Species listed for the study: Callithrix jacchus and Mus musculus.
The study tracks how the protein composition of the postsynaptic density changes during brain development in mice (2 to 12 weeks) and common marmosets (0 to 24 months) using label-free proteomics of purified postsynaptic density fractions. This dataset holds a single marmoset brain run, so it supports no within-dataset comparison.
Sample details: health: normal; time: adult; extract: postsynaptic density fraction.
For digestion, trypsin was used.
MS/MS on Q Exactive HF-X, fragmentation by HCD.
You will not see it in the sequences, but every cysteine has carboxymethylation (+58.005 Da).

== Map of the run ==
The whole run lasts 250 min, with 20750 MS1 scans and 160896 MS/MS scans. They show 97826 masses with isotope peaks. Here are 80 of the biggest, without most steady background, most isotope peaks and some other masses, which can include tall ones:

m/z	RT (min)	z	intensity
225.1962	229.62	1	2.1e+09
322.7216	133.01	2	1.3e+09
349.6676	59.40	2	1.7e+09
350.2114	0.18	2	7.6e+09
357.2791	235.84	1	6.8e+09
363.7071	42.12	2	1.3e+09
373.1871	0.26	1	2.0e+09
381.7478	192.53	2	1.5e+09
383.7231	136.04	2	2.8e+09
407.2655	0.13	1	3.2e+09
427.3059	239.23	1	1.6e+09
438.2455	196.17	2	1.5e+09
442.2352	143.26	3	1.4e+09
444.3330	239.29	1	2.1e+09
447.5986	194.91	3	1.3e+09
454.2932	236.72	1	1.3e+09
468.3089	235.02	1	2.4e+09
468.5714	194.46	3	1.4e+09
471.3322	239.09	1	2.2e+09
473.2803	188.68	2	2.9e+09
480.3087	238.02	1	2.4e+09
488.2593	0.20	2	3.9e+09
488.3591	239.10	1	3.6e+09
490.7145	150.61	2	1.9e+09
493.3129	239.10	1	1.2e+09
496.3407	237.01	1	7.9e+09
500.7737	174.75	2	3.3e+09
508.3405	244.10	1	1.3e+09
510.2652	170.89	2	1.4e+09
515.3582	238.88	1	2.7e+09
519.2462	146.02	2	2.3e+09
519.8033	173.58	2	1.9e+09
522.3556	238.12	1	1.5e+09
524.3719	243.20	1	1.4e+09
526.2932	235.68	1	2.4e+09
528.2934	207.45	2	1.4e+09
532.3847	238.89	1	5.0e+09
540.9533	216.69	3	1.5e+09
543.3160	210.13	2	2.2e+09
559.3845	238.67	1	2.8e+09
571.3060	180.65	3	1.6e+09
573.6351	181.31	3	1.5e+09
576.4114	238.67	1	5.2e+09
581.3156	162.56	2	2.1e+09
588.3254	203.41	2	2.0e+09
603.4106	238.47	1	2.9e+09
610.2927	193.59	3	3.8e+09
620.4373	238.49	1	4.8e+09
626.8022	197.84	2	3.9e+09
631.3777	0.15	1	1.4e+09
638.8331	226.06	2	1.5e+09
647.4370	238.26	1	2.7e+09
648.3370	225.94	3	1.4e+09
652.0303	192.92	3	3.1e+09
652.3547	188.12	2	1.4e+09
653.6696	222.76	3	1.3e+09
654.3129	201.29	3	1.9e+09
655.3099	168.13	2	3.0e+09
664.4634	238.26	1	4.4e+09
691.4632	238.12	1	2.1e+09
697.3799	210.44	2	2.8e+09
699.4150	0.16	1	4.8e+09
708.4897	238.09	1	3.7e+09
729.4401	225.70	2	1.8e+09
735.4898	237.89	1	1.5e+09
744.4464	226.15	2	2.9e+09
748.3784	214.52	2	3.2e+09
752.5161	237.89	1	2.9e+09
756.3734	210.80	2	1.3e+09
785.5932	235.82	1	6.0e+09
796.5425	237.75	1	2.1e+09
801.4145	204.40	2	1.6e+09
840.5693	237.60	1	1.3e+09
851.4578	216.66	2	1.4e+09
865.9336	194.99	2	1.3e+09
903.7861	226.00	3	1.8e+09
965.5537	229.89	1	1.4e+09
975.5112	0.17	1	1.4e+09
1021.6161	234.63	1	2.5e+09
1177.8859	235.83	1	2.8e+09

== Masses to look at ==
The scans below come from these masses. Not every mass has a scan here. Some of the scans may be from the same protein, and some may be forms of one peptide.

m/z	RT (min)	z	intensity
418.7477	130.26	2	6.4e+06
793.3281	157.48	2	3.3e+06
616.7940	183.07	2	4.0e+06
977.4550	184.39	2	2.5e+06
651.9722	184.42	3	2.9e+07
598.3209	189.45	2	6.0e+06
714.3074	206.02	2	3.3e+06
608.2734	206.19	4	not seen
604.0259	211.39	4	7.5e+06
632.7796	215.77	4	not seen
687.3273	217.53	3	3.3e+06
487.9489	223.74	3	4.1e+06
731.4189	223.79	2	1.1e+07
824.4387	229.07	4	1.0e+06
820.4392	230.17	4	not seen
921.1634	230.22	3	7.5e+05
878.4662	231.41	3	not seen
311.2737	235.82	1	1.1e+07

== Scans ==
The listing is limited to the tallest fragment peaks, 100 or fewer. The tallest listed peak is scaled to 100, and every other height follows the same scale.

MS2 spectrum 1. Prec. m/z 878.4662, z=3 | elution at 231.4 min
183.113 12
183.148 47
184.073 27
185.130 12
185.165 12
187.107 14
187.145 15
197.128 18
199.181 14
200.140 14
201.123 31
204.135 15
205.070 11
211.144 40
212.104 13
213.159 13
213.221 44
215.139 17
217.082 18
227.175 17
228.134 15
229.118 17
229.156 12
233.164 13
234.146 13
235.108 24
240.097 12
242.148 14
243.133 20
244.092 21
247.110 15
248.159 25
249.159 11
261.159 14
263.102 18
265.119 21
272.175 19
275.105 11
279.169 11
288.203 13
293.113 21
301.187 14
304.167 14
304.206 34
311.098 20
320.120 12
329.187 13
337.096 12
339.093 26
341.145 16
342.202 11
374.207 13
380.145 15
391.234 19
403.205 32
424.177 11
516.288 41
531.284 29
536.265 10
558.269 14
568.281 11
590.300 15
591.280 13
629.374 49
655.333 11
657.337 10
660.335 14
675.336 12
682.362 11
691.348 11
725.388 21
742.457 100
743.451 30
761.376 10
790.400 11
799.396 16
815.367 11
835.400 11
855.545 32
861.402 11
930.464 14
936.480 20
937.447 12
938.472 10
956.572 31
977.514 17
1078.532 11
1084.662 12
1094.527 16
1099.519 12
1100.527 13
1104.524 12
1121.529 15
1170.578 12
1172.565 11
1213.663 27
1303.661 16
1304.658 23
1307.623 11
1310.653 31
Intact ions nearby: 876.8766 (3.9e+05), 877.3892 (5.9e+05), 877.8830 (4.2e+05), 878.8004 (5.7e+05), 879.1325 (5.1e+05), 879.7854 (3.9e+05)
Ions assigned: y3 403.205, y4 516.288, y5 629.374, y6 742.457, y7 855.545, y9 1084.662, b2 293.113, b3 380.145, b10 1121.529, b11 1307.623, b2-H2O 275.105, b8-H2O 861.402, a2 265.119, int. DLL 342.202
Interpretation: YESLASDLLEWIEQTIIILNNR (confidence 0.99)
From: Spectrin beta chain (SPTBN1, U3CSG0)

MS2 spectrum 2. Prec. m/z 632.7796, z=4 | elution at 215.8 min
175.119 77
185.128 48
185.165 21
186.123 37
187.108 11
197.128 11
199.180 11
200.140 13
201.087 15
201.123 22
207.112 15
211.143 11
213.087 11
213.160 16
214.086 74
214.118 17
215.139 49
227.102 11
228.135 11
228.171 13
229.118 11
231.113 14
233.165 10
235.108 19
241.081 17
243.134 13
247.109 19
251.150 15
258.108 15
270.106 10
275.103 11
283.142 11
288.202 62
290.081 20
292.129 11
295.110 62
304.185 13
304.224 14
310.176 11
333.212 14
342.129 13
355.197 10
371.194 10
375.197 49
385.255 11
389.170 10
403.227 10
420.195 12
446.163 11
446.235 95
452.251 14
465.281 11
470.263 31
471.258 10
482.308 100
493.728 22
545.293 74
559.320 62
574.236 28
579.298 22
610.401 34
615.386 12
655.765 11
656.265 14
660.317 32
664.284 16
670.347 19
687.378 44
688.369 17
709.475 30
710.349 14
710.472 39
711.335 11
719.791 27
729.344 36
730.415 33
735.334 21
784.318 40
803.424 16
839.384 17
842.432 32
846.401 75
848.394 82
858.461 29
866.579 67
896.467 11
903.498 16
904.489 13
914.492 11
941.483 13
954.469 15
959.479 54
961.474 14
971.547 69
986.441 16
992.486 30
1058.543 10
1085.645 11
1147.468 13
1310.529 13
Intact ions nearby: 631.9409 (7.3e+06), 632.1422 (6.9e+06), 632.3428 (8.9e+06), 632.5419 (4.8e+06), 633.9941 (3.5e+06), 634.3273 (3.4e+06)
Ions assigned: y1 175.119, y3 375.197, y4 446.235, y5 559.320, y6 687.378, y7 848.394, y8 961.474, b5 579.298, b6 710.349, b7 839.384, b7++ 420.195, b8 986.441, b8++ 493.728, b9 1147.468, b9++ 574.236, b10 1310.529, b10++ 655.765, b11++ 719.791, b12++ 784.318, y6-NH3 670.347, int. QEL 371.194, b10++ 13C 656.265
Interpretation: DRVAHMEFCYQELCQLAAER (confidence 0.99)
From: Spectrin beta chain (SPTBN1, U3CSG0)

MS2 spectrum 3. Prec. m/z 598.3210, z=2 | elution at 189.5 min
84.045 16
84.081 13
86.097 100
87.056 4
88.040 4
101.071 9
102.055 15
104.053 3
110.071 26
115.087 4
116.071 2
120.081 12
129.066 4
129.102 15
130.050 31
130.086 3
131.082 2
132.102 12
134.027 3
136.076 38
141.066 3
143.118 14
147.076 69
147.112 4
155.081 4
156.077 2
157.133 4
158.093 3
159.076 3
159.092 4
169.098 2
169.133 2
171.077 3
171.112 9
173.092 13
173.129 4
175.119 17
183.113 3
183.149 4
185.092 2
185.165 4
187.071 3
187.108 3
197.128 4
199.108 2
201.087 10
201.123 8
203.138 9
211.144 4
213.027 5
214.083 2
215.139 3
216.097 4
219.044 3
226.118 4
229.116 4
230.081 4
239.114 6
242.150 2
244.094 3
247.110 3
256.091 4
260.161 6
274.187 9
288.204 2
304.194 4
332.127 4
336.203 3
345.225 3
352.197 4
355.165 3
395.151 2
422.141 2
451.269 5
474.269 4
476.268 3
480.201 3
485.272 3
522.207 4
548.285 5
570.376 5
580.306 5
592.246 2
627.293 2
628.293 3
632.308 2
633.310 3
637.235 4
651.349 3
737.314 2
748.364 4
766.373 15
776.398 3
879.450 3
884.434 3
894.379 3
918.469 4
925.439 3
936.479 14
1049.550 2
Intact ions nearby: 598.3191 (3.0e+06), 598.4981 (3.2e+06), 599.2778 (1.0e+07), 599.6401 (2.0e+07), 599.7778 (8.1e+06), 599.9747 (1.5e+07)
Ions assigned: y1 147.076, y2 260.161, b2 239.114, b3 352.197, b4 451.269, b5 580.306, b6 651.349, b7 766.373, b8 879.450, b9 936.479, b10 1049.550, y1-H2O 129.066, y1-NH3 130.050, y2-H2O 242.150, b7-H2O 748.364, b9-H2O 918.469, int. IG-CO 143.118, int. AD-CO 159.076, int. IG 171.112, int. EA-CO 173.092, int. AD 187.071, int. TL-H2O 197.128, int. EA 201.087, int. VE-CO 201.123, int. TL 215.139, int. VE 229.116, immonium E-H2O 84.045, immonium L/I 86.097, immonium D 88.040, immonium Q 101.071, immonium E 102.055, immonium H 110.071
Interpretation: HTLVEADIGIQ (confidence 0.99)
From: Spectrin beta chain (SPTBN1, U3CSG0)

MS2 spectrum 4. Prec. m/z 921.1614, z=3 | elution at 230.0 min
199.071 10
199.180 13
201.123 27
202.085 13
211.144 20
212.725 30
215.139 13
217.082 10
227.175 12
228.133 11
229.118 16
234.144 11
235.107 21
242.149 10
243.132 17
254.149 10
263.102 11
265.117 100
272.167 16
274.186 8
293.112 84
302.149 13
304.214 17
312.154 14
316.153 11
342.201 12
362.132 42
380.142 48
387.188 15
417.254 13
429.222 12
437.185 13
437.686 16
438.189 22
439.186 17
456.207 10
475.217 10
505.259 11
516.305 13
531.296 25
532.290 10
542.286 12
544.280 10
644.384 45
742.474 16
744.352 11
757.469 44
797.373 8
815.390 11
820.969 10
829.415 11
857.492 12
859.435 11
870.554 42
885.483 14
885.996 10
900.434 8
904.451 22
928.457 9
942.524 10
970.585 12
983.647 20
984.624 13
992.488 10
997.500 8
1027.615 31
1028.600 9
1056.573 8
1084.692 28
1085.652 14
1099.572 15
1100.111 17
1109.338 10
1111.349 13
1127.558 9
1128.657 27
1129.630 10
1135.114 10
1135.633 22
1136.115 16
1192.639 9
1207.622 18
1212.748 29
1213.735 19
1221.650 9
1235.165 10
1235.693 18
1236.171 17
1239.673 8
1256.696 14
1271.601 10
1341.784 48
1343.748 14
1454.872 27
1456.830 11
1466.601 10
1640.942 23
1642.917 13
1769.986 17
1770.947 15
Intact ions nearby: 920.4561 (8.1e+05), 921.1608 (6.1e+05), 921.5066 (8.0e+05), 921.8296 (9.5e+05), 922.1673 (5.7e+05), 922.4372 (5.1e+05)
Relative to scan 1, the neutral mass is about 128.09 Da heavier. The peaks in common include scan 1's b2 and b3. Moved by the same mass: scan 1's y3 to 531.296 (y4 here), y4 to 644.384 (y5 here), y5 to 757.469 (y6 here), y6 to 870.554 (y7 here), y7 to 983.647 (y8 here).
Ions assigned: y3 417.254, y4 531.296, y5 644.384, y6 757.469, y7 870.554, y8 983.647, y9 1084.692, y10 1212.748, y11 1341.784, y12 1454.872, y13 1640.942, y13++ 820.969, y14 1769.986, y14++ 885.483, y19++ 1135.114, y21++ 1235.165, b2 293.112, b3 380.142, b9 992.488, b3-H2O 362.132, b4-H2O 475.217, a2 265.117, int. DLL 342.201, int. LASD 387.188
Interpretation: YESLASDLLEWIEQTIIILNNRK (confidence 0.99)
From: Spectrin beta chain (SPTBN1, U3CSG0)

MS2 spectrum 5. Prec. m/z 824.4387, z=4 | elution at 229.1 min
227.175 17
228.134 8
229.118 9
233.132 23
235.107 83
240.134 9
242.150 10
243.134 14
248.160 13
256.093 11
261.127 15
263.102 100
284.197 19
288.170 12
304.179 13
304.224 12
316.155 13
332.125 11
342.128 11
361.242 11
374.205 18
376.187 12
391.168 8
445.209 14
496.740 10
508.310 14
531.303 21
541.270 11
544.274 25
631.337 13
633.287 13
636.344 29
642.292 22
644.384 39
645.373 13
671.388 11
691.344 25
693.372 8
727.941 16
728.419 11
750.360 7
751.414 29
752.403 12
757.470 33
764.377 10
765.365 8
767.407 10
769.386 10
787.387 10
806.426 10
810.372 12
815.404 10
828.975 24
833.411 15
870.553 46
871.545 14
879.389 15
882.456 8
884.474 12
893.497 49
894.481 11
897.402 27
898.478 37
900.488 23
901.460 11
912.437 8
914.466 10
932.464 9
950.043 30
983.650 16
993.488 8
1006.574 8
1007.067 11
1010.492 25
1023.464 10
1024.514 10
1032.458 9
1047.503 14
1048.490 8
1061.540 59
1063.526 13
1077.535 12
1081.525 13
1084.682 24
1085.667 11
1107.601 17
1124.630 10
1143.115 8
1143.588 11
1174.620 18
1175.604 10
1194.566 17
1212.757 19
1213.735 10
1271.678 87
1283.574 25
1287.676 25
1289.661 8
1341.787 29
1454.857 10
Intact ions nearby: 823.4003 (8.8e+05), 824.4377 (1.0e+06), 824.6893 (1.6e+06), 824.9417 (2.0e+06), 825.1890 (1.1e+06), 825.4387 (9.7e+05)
Compared with scan 4, the neutral mass is about 533.26 Da heavier. Recurring here: that scan's y5, y6, y7, y8, y9, y10, y11 and y12.
Ions assigned: y4 531.303, y5 644.384, y6 757.470, y7 870.553, y8 983.650, y9 1084.682, y10 1212.757, y11 1341.787, y11++ 671.388, y12 1454.857, y12++ 727.941, y13++ 828.975, y14++ 893.497, y15++ 950.043, y16++ 1006.574, y18++ 1107.601, y19++ 1143.115, b2 261.127, b6 810.372, b7 897.402, b8 1010.492, b9 1081.525, b9++ 541.270, b11 1283.574, b11++ 642.292, y14-H2O++ 884.474, b7-H2O 879.389, b8-H2O++ 496.740, b9-H2O 1063.526, b11-H2O++ 633.287, b15-NH3++ 912.437, a2 233.132, int. LEW[Oxidation] 445.209, y16++ 13C 1007.067
Interpretation: M[Oxidation]IEKYESLASDLLEW[Oxidation]IEQTIIILNNRK (confidence 0.90)
From: Spectrin beta chain (SPTBN1, U3CSG0)

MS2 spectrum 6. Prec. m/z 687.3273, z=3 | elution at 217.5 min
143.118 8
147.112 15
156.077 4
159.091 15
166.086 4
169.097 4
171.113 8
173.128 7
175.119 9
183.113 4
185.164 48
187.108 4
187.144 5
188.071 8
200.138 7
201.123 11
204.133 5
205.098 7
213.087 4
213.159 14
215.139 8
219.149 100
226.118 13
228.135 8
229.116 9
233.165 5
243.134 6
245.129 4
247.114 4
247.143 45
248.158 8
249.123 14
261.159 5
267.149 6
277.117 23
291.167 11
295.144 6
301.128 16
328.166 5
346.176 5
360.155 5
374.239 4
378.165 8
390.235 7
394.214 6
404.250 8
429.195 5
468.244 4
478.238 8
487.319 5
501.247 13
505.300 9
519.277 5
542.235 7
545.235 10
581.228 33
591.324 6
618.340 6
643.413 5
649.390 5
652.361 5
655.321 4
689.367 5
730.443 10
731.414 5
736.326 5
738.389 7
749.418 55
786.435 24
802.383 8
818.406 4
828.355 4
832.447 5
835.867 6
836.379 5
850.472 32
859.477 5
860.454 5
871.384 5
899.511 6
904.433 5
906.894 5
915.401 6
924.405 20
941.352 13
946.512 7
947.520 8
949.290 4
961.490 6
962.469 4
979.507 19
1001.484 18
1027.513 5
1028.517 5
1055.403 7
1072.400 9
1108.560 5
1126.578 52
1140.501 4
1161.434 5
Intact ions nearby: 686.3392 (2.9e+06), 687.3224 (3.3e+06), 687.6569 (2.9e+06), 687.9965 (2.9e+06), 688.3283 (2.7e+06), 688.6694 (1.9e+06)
Ions assigned: y1 147.112, y2 248.158, y4 390.235, y5 519.277, y6 618.340, y8 786.435, y9 899.511, y17++ 924.405, b2 213.159, b10 1161.434, y4-NH3++ 187.108, y17-H2O++ 915.401, a2 185.164
Interpretation: LVSQDNFGFDLPAVEAATK + a calcium ion in place of two protons (+37.947 Da) (site open) (confidence 0.40)
From: Spectrin beta chain (SPTBN1, U3CSG0), if the peptide is right

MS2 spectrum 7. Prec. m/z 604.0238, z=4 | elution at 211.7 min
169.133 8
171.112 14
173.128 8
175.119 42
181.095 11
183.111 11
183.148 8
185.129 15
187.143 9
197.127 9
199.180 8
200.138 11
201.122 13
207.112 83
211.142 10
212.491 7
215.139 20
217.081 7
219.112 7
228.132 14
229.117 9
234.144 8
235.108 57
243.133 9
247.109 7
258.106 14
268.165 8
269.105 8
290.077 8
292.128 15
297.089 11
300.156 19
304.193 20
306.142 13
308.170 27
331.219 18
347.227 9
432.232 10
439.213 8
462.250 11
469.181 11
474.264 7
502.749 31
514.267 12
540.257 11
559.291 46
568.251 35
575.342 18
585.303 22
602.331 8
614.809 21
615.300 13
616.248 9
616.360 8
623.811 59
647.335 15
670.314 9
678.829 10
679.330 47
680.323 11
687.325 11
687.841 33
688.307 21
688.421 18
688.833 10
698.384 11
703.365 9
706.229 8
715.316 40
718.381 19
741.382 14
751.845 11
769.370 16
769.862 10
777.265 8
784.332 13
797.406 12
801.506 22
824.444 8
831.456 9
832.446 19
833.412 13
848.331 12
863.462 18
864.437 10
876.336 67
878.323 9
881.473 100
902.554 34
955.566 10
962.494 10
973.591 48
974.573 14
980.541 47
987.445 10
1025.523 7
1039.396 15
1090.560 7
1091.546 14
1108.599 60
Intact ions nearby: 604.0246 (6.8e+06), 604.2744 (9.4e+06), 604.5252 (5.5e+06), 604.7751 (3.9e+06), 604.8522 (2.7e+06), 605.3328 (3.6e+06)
Ions assigned: y1 175.119, y2 331.219, y5 602.331, y8++ 502.749, y9++ 559.291, y10++ 623.811, y11++ 687.841, y12++ 769.370, b2 171.112, b3 308.170, b4 439.213, b5 568.251, b6 715.316, b7 876.336, b8 1039.396, y4-NH3 514.267, y5-NH3 585.303, y6-NH3 698.384, y10-H2O++ 614.809, y10-NH3++ 615.300, y11-H2O++ 678.829, y11-NH3++ 679.330, a5 540.257, a6 687.325, int. AHME 469.181
Interpretation: VAHMEFCYQELCQLAAERR (confidence 0.99)
From: Spectrin beta chain (SPTBN1, U3CSG0)

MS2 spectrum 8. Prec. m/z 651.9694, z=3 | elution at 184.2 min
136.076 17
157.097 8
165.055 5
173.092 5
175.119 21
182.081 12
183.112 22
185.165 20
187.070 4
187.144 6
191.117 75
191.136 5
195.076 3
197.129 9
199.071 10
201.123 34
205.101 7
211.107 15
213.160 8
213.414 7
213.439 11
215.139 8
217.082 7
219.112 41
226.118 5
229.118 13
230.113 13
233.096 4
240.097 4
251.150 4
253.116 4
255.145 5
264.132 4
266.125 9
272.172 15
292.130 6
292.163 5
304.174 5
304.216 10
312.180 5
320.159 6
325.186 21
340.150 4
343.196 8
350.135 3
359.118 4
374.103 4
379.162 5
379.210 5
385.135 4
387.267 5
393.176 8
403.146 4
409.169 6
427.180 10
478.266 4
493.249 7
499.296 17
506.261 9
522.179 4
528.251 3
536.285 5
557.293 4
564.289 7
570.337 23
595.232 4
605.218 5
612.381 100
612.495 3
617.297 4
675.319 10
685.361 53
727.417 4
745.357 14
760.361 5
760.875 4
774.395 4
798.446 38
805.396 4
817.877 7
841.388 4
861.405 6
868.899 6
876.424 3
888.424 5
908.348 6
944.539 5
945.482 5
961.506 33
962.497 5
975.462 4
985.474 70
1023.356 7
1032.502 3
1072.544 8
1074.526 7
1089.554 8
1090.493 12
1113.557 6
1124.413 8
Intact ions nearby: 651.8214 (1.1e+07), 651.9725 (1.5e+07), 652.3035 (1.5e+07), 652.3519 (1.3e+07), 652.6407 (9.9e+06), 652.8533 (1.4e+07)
Ions assigned: y1 175.119, y3 387.267, y5 612.381, y6 727.417, y7 888.424, y8 985.474, y8++ 493.249, y9 1113.557, y9++ 557.293, y13++ 760.361, y14++ 817.877, b2 219.112, b3 320.159, a2 191.117, a3 292.163, int. PQV 325.186, int. EGY 350.135, int. DGEG 359.118, int. PCD 374.103, int. TDGE 403.146, immonium Y 136.076
Interpretation: FATDGEGYKPCDPQVIR (confidence 0.99)
From: Spectrin beta chain (SPTBN1, U3CSG0)
Probably co-isolated: ITQYLDAGGIPR (2+), giving b2 215.139, y2 272.172, b3 343.196, y5 499.296, b4 506.261, y6 570.337, y7 685.361, y8 798.446, y9 961.506

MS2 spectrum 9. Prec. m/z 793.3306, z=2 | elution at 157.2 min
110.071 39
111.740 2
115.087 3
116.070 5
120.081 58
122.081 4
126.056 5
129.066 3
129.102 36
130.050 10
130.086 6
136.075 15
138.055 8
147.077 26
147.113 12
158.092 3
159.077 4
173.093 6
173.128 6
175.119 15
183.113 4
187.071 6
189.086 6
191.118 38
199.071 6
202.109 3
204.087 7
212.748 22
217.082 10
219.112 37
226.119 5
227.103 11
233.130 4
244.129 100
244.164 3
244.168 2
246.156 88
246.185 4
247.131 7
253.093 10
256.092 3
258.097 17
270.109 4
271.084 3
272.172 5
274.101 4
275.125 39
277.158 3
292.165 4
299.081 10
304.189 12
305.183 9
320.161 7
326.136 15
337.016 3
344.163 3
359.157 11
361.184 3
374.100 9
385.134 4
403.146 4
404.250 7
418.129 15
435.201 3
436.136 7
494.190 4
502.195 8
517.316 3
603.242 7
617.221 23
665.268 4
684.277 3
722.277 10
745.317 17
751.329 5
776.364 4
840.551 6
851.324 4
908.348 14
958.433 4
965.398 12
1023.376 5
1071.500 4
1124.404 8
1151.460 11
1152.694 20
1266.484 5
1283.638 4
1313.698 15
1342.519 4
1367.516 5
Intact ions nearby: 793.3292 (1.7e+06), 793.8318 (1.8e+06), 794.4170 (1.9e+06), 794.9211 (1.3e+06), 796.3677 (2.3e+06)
Relative to scan 8, the neutral mass is about 368.24 Da lighter. Recurring here: scan 8's b2 and b3. Shifted by that mass: scan 8's y8 to 617.221 (y5 here), y9 to 745.317 (y6 here).
Ions assigned: y1 147.077, y2 244.129, y3 359.157, y5 617.221, y6 745.317, y8 965.398, y10 1151.460, y11 1266.484, y12 1367.516, y12++ 684.277, b2 219.112, b3 320.161, b12 1342.519, y1-H2O 129.066, y1-NH3 130.050, y2-H2O 226.119, y2-NH3 227.103, b6-H2O 603.242, a2 191.118, a3 292.165, int. TDG-H2O 256.092, int. TDG 274.101, int. PCD 374.100, int. TDGE 403.146, int. KPCD 502.195, immonium F 120.081, immonium Y 136.075
Interpretation: FATDGEGYKPCDPQ (confidence 0.99)
From: Spectrin beta chain (SPTBN1, U3CSG0)

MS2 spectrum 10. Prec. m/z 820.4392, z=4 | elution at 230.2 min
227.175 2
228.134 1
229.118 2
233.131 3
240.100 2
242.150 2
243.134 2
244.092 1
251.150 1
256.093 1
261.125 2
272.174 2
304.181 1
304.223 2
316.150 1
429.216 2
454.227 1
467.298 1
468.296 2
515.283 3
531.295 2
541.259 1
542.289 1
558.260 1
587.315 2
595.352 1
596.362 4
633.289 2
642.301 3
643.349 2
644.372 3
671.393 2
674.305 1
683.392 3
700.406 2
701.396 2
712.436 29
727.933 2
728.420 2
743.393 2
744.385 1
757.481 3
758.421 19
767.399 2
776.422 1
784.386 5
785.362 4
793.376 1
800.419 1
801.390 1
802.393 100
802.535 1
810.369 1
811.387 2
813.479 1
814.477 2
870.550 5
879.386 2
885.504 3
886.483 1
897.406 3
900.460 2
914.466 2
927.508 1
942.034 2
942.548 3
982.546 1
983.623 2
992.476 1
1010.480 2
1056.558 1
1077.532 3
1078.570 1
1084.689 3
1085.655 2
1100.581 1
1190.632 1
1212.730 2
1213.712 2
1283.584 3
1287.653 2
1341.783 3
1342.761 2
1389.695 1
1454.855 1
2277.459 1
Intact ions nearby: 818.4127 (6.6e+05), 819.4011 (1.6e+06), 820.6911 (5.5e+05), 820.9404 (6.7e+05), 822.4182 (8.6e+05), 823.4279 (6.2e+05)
Compared with scan 5, this peptide measures about 16.00 Da lighter. Recurring here: scan 5's y6, y7, y9, y10, y11, y11++, y12 and y12++. Shifted by that mass, divided by the ion's charge: scan 5's y14++ to 885.504, y15++ to 942.034.
Ions assigned: y4 531.295, y5 644.372, y6 757.481, y7 870.550, y8 983.623, y9 1084.689, y10 1212.730, y11 1341.783, y11++ 671.393, y12 1454.855, y12++ 727.933, y14++ 885.504, y15++ 942.034, b2 261.125, b6 810.369, b7 897.406, b8 1010.480, b9++ 541.259, b11 1283.584, b11++ 642.301, b7-H2O 879.386, b8-H2O 992.476, b11-H2O++ 633.289, b14-NH3++ 811.387, a2 233.131
Interpretation: M[Oxidation]IEKYESLASDLLEWIEQTIIILNNRK (confidence 0.99)
From: Spectrin beta chain (SPTBN1, U3CSG0)

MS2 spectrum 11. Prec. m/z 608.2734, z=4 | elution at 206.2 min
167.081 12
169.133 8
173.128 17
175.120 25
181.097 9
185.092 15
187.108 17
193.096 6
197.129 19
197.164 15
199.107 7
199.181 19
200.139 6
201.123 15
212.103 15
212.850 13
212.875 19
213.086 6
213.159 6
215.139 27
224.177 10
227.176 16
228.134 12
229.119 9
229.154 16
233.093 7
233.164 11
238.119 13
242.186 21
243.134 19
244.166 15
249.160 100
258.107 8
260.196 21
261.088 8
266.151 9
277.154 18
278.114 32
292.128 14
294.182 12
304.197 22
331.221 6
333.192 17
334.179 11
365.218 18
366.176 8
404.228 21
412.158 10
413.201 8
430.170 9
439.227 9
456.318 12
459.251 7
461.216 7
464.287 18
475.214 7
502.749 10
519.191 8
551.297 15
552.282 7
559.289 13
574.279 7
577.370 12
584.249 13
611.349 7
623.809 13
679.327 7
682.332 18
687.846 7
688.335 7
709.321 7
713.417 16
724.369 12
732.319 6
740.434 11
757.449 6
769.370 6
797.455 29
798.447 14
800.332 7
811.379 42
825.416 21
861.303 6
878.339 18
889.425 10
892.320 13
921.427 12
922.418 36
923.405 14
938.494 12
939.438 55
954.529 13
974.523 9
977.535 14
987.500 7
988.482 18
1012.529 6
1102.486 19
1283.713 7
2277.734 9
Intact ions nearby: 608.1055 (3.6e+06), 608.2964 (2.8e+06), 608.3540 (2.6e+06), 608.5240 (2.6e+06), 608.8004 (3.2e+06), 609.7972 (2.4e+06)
Ions assigned: y1 175.120, y2 331.221, y4++ 266.151, y8++ 502.749, y9++ 559.289, y10++ 623.809, y11++ 687.846, y12++ 769.370, y14++ 923.405, b5 584.249, b7 892.320, y11-NH3++ 679.327, b8-H2O++ 519.191
Interpretation: VAHM[Oxidation]EFCYQELCQLAAERR selected as M+1 (confidence 0.90)
From: Spectrin beta chain (SPTBN1, U3CSG0)

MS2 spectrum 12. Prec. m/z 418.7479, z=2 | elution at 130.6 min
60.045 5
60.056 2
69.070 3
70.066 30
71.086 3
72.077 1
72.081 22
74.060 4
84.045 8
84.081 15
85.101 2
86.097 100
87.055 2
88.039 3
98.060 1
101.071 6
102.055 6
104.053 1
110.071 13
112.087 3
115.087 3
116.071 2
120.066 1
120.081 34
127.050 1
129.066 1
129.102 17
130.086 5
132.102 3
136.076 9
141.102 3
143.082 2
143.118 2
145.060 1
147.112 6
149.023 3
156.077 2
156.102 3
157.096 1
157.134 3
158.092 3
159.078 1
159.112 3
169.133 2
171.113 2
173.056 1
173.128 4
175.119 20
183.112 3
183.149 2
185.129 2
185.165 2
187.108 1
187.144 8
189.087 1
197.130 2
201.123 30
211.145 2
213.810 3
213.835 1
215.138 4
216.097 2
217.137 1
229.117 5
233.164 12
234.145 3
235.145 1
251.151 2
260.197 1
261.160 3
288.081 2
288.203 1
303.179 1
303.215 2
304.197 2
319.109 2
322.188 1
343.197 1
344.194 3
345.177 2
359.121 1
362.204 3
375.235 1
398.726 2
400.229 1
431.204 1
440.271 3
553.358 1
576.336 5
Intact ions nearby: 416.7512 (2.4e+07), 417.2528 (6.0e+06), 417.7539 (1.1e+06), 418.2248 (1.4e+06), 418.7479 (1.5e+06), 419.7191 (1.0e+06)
Ions assigned: no ion series assigned
Interpretation: not identified

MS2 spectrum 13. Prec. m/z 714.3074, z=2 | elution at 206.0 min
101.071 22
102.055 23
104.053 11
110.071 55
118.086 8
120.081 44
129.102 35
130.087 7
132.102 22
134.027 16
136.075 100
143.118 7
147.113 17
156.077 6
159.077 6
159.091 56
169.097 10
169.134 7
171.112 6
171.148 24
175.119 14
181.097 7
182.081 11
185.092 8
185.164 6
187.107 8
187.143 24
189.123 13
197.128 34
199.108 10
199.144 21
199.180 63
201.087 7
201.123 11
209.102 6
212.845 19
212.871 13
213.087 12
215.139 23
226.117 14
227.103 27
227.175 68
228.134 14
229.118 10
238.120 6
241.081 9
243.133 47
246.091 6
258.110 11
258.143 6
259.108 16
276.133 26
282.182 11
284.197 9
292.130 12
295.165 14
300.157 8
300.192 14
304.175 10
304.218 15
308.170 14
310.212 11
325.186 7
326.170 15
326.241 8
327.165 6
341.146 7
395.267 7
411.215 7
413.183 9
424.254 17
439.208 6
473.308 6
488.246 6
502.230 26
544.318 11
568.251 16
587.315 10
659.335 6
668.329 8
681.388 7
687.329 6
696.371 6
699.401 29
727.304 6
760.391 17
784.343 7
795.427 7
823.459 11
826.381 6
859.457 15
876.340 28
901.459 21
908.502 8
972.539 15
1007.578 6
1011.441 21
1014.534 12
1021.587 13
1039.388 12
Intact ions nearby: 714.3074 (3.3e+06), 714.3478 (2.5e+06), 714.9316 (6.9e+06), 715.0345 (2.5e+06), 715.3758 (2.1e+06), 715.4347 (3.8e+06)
Compared with scan 7, the neutral mass is about 985.47 Da lighter. Recurring here: scan 7's b2, b3, b4, b5, b7 and b8.
Ions assigned: y1 132.102, b2 171.112, b3 308.170, b4 439.208, b5 568.251, b7 876.340, b8 1039.388, y2-H2O 243.133, a2 143.118, a4 411.215, immonium Q 101.071, immonium E 102.055, immonium M 104.053, immonium H 110.071, immonium F 120.081, immonium Y 136.075
Interpretation: VAHMEFCYQEL (confidence 0.75)
From: Spectrin beta chain (SPTBN1, U3CSG0), if the peptide is right

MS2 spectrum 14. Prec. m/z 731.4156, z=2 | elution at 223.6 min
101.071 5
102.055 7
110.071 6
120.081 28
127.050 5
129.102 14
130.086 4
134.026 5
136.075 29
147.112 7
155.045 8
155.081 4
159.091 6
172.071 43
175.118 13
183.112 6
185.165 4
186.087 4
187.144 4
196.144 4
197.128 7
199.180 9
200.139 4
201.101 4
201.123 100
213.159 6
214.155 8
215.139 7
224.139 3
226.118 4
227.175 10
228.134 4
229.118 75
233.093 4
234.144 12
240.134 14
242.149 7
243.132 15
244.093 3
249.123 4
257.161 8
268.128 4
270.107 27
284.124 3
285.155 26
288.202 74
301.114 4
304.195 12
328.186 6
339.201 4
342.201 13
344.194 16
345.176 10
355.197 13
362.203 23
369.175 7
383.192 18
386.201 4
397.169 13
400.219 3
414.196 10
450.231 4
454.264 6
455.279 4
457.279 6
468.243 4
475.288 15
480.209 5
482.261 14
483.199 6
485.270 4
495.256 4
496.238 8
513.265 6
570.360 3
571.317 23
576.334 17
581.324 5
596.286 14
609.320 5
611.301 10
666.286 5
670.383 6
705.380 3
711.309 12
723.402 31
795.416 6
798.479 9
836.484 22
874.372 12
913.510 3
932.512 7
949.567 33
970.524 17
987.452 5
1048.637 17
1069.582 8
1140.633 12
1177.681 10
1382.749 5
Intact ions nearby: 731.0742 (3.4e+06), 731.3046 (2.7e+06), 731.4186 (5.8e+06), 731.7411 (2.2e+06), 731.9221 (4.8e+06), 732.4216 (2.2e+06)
Ions assigned: y1 147.112, y2 234.144, y3 362.203, y4 475.288, y5 576.334, y6 723.402, y7 836.484, y8 949.567, y9 1048.637, y10 1177.681, b2 172.071, b3 285.155, b4 414.196, b5 513.265, y1-H2O 129.102, y1-NH3 130.086, y3-H2O 344.194, y3-NH3 345.176, y4-H2O 457.279, b2-NH3 155.045, b3-NH3 268.128, b4-NH3 397.169, b5-H2O 495.256, b5-NH3 496.238, b6-NH3 609.320, b9-NH3 970.524, a3 257.161, a4 386.201, a5 485.270, int. LEV 342.201, immonium Q 101.071, immonium E 102.055, immonium F 120.081
Interpretation: GNLEVLLFTIQSK (confidence 0.90)
From: Spectrin beta chain (SPTBN1, U3CSG0)

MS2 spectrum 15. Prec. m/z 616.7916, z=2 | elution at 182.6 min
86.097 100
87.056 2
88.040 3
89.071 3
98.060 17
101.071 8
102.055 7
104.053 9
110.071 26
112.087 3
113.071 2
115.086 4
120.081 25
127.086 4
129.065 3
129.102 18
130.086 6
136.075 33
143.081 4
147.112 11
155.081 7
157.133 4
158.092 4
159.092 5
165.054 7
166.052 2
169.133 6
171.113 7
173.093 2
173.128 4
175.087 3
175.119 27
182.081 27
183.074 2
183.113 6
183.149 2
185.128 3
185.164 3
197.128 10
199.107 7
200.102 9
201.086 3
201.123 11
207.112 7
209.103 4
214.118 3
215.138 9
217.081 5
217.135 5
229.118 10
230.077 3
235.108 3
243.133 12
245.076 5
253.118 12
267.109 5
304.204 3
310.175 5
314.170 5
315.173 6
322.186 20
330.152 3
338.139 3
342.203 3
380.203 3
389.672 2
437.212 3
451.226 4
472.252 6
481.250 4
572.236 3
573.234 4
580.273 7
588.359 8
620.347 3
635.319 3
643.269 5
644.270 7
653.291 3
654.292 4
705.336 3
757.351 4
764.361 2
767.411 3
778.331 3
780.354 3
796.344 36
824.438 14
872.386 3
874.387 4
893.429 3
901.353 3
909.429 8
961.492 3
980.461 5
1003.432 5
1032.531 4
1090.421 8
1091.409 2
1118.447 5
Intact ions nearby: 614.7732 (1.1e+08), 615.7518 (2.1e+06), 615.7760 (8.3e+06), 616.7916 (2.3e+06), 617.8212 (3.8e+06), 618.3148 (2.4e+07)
Ions assigned: y1 182.081, y2 253.118, b2 267.109, b4 451.226, b5 580.273, b7 796.344, b8 909.429, b9 980.461, y2-H2O 235.108, b7-H2O 778.331, b7-H2O++ 389.672, int. EAI 314.170, immonium L/I 86.097, immonium D 88.040, immonium E 102.055, immonium H 110.071, immonium Y 136.075
Interpretation: HEAIETDIAAY (confidence 0.99)
From: Spectrin beta chain (SPTBN1, U3CSG0)

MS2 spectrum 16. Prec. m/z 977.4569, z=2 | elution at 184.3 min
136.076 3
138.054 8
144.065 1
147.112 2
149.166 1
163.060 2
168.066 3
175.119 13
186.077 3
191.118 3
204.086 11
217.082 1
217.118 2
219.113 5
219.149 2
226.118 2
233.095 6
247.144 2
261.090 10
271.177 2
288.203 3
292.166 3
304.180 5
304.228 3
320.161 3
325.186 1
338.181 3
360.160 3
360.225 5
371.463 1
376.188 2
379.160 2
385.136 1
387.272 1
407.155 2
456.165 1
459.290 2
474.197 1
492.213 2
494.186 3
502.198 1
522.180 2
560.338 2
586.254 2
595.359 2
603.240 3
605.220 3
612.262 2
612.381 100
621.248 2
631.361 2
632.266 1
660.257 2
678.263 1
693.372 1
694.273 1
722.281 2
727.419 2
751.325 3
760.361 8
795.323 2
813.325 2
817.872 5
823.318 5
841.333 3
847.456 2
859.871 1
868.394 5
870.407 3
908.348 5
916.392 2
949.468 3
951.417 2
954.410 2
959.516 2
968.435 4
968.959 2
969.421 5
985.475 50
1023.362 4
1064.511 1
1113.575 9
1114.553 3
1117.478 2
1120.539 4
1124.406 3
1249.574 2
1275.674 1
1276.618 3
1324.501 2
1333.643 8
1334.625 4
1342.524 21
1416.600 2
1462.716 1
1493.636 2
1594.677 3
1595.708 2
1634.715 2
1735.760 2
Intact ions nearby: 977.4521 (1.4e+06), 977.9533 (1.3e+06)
Same neutral mass as scan 8, in a different charge state and at about the same time. Recurring here: scan 8's y1, y3, y5, y6, y8, y9, y13++ and y14++.
Ions assigned: y1 175.119, y2 288.203, y3 387.272, y5 612.381, y6 727.419, y8 985.475, y9 1113.575, y10 1276.618, y11 1333.643, y12 1462.716, y13++ 760.361, y14 1634.715, y14++ 817.872, y15++ 868.394, b2 219.113, b3 320.161, b5 492.213, b6 621.248, b7 678.263, b8 841.333, b9 969.421, b12 1342.524, y2-NH3 271.177, y5-NH3 595.359, y7-H2O 870.407, y15-NH3++ 859.871, b5-H2O 474.197, b6-H2O 603.240, b7-H2O 660.257, b8-H2O 823.318, b9-H2O 951.417, b12-H2O 1324.501, a2 191.118, a3 292.166, parent-H2O++ 968.435, parent-NH3++ 968.959, int. TD 217.082, int. PQ 226.118, int. PQV 325.186, int. GEGY 407.155, int. KPCD 502.198, immonium Y 136.076
Interpretation: FATDGEGYKPCDPQVIR (confidence 0.99)
From: Spectrin beta chain (SPTBN1, U3CSG0)

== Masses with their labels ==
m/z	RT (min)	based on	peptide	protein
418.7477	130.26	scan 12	unknown	-
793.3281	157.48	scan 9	FATDGEGYKPCDPQ	SPTBN1
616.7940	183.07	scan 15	HEAIETDIAAY	SPTBN1
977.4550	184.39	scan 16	FATDGEGYKPCDPQVIR	SPTBN1
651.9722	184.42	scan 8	FATDGEGYKPCDPQVIR	SPTBN1
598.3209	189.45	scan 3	HTLVEADIGIQ	SPTBN1
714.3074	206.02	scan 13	VAHMEFCYQEL (uncertain)	SPTBN1, if the peptide is right
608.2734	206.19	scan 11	VAHM[Oxidation]EFCYQELCQLAAERR selected as M+1	SPTBN1
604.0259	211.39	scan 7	VAHMEFCYQELCQLAAERR	SPTBN1
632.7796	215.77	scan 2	DRVAHMEFCYQELCQLAAER	SPTBN1
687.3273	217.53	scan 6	LVSQDNFGFDLPAVEAATK with a calcium ion in place of two protons (+37.947 Da) (unlocalised) (only a guess)	SPTBN1, if the peptide is right
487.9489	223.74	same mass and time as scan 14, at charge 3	GNLEVLLFTIQSK	SPTBN1
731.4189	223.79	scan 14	GNLEVLLFTIQSK	SPTBN1
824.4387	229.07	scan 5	M[Oxidation]IEKYESLASDLLEW[Oxidation]IEQTIIILNNRK	SPTBN1
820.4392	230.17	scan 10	M[Oxidation]IEKYESLASDLLEWIEQTIIILNNRK	SPTBN1
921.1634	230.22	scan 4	YESLASDLLEWIEQTIIILNNRK	SPTBN1
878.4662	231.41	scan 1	YESLASDLLEWIEQTIIILNNR	SPTBN1
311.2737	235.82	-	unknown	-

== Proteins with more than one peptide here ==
- Scans 1, 2, 3, 4, 5, 7, 8, 9, 10, 11, 14, 15 and 16: 10 peptides of Spectrin beta chain (SPTBN1, U3CSG0). These scans cover residues 303-329, 360-372, 464-474, 570-580 and 594-631 of its 2364 residues. Scans 6 and 13 may belong here too.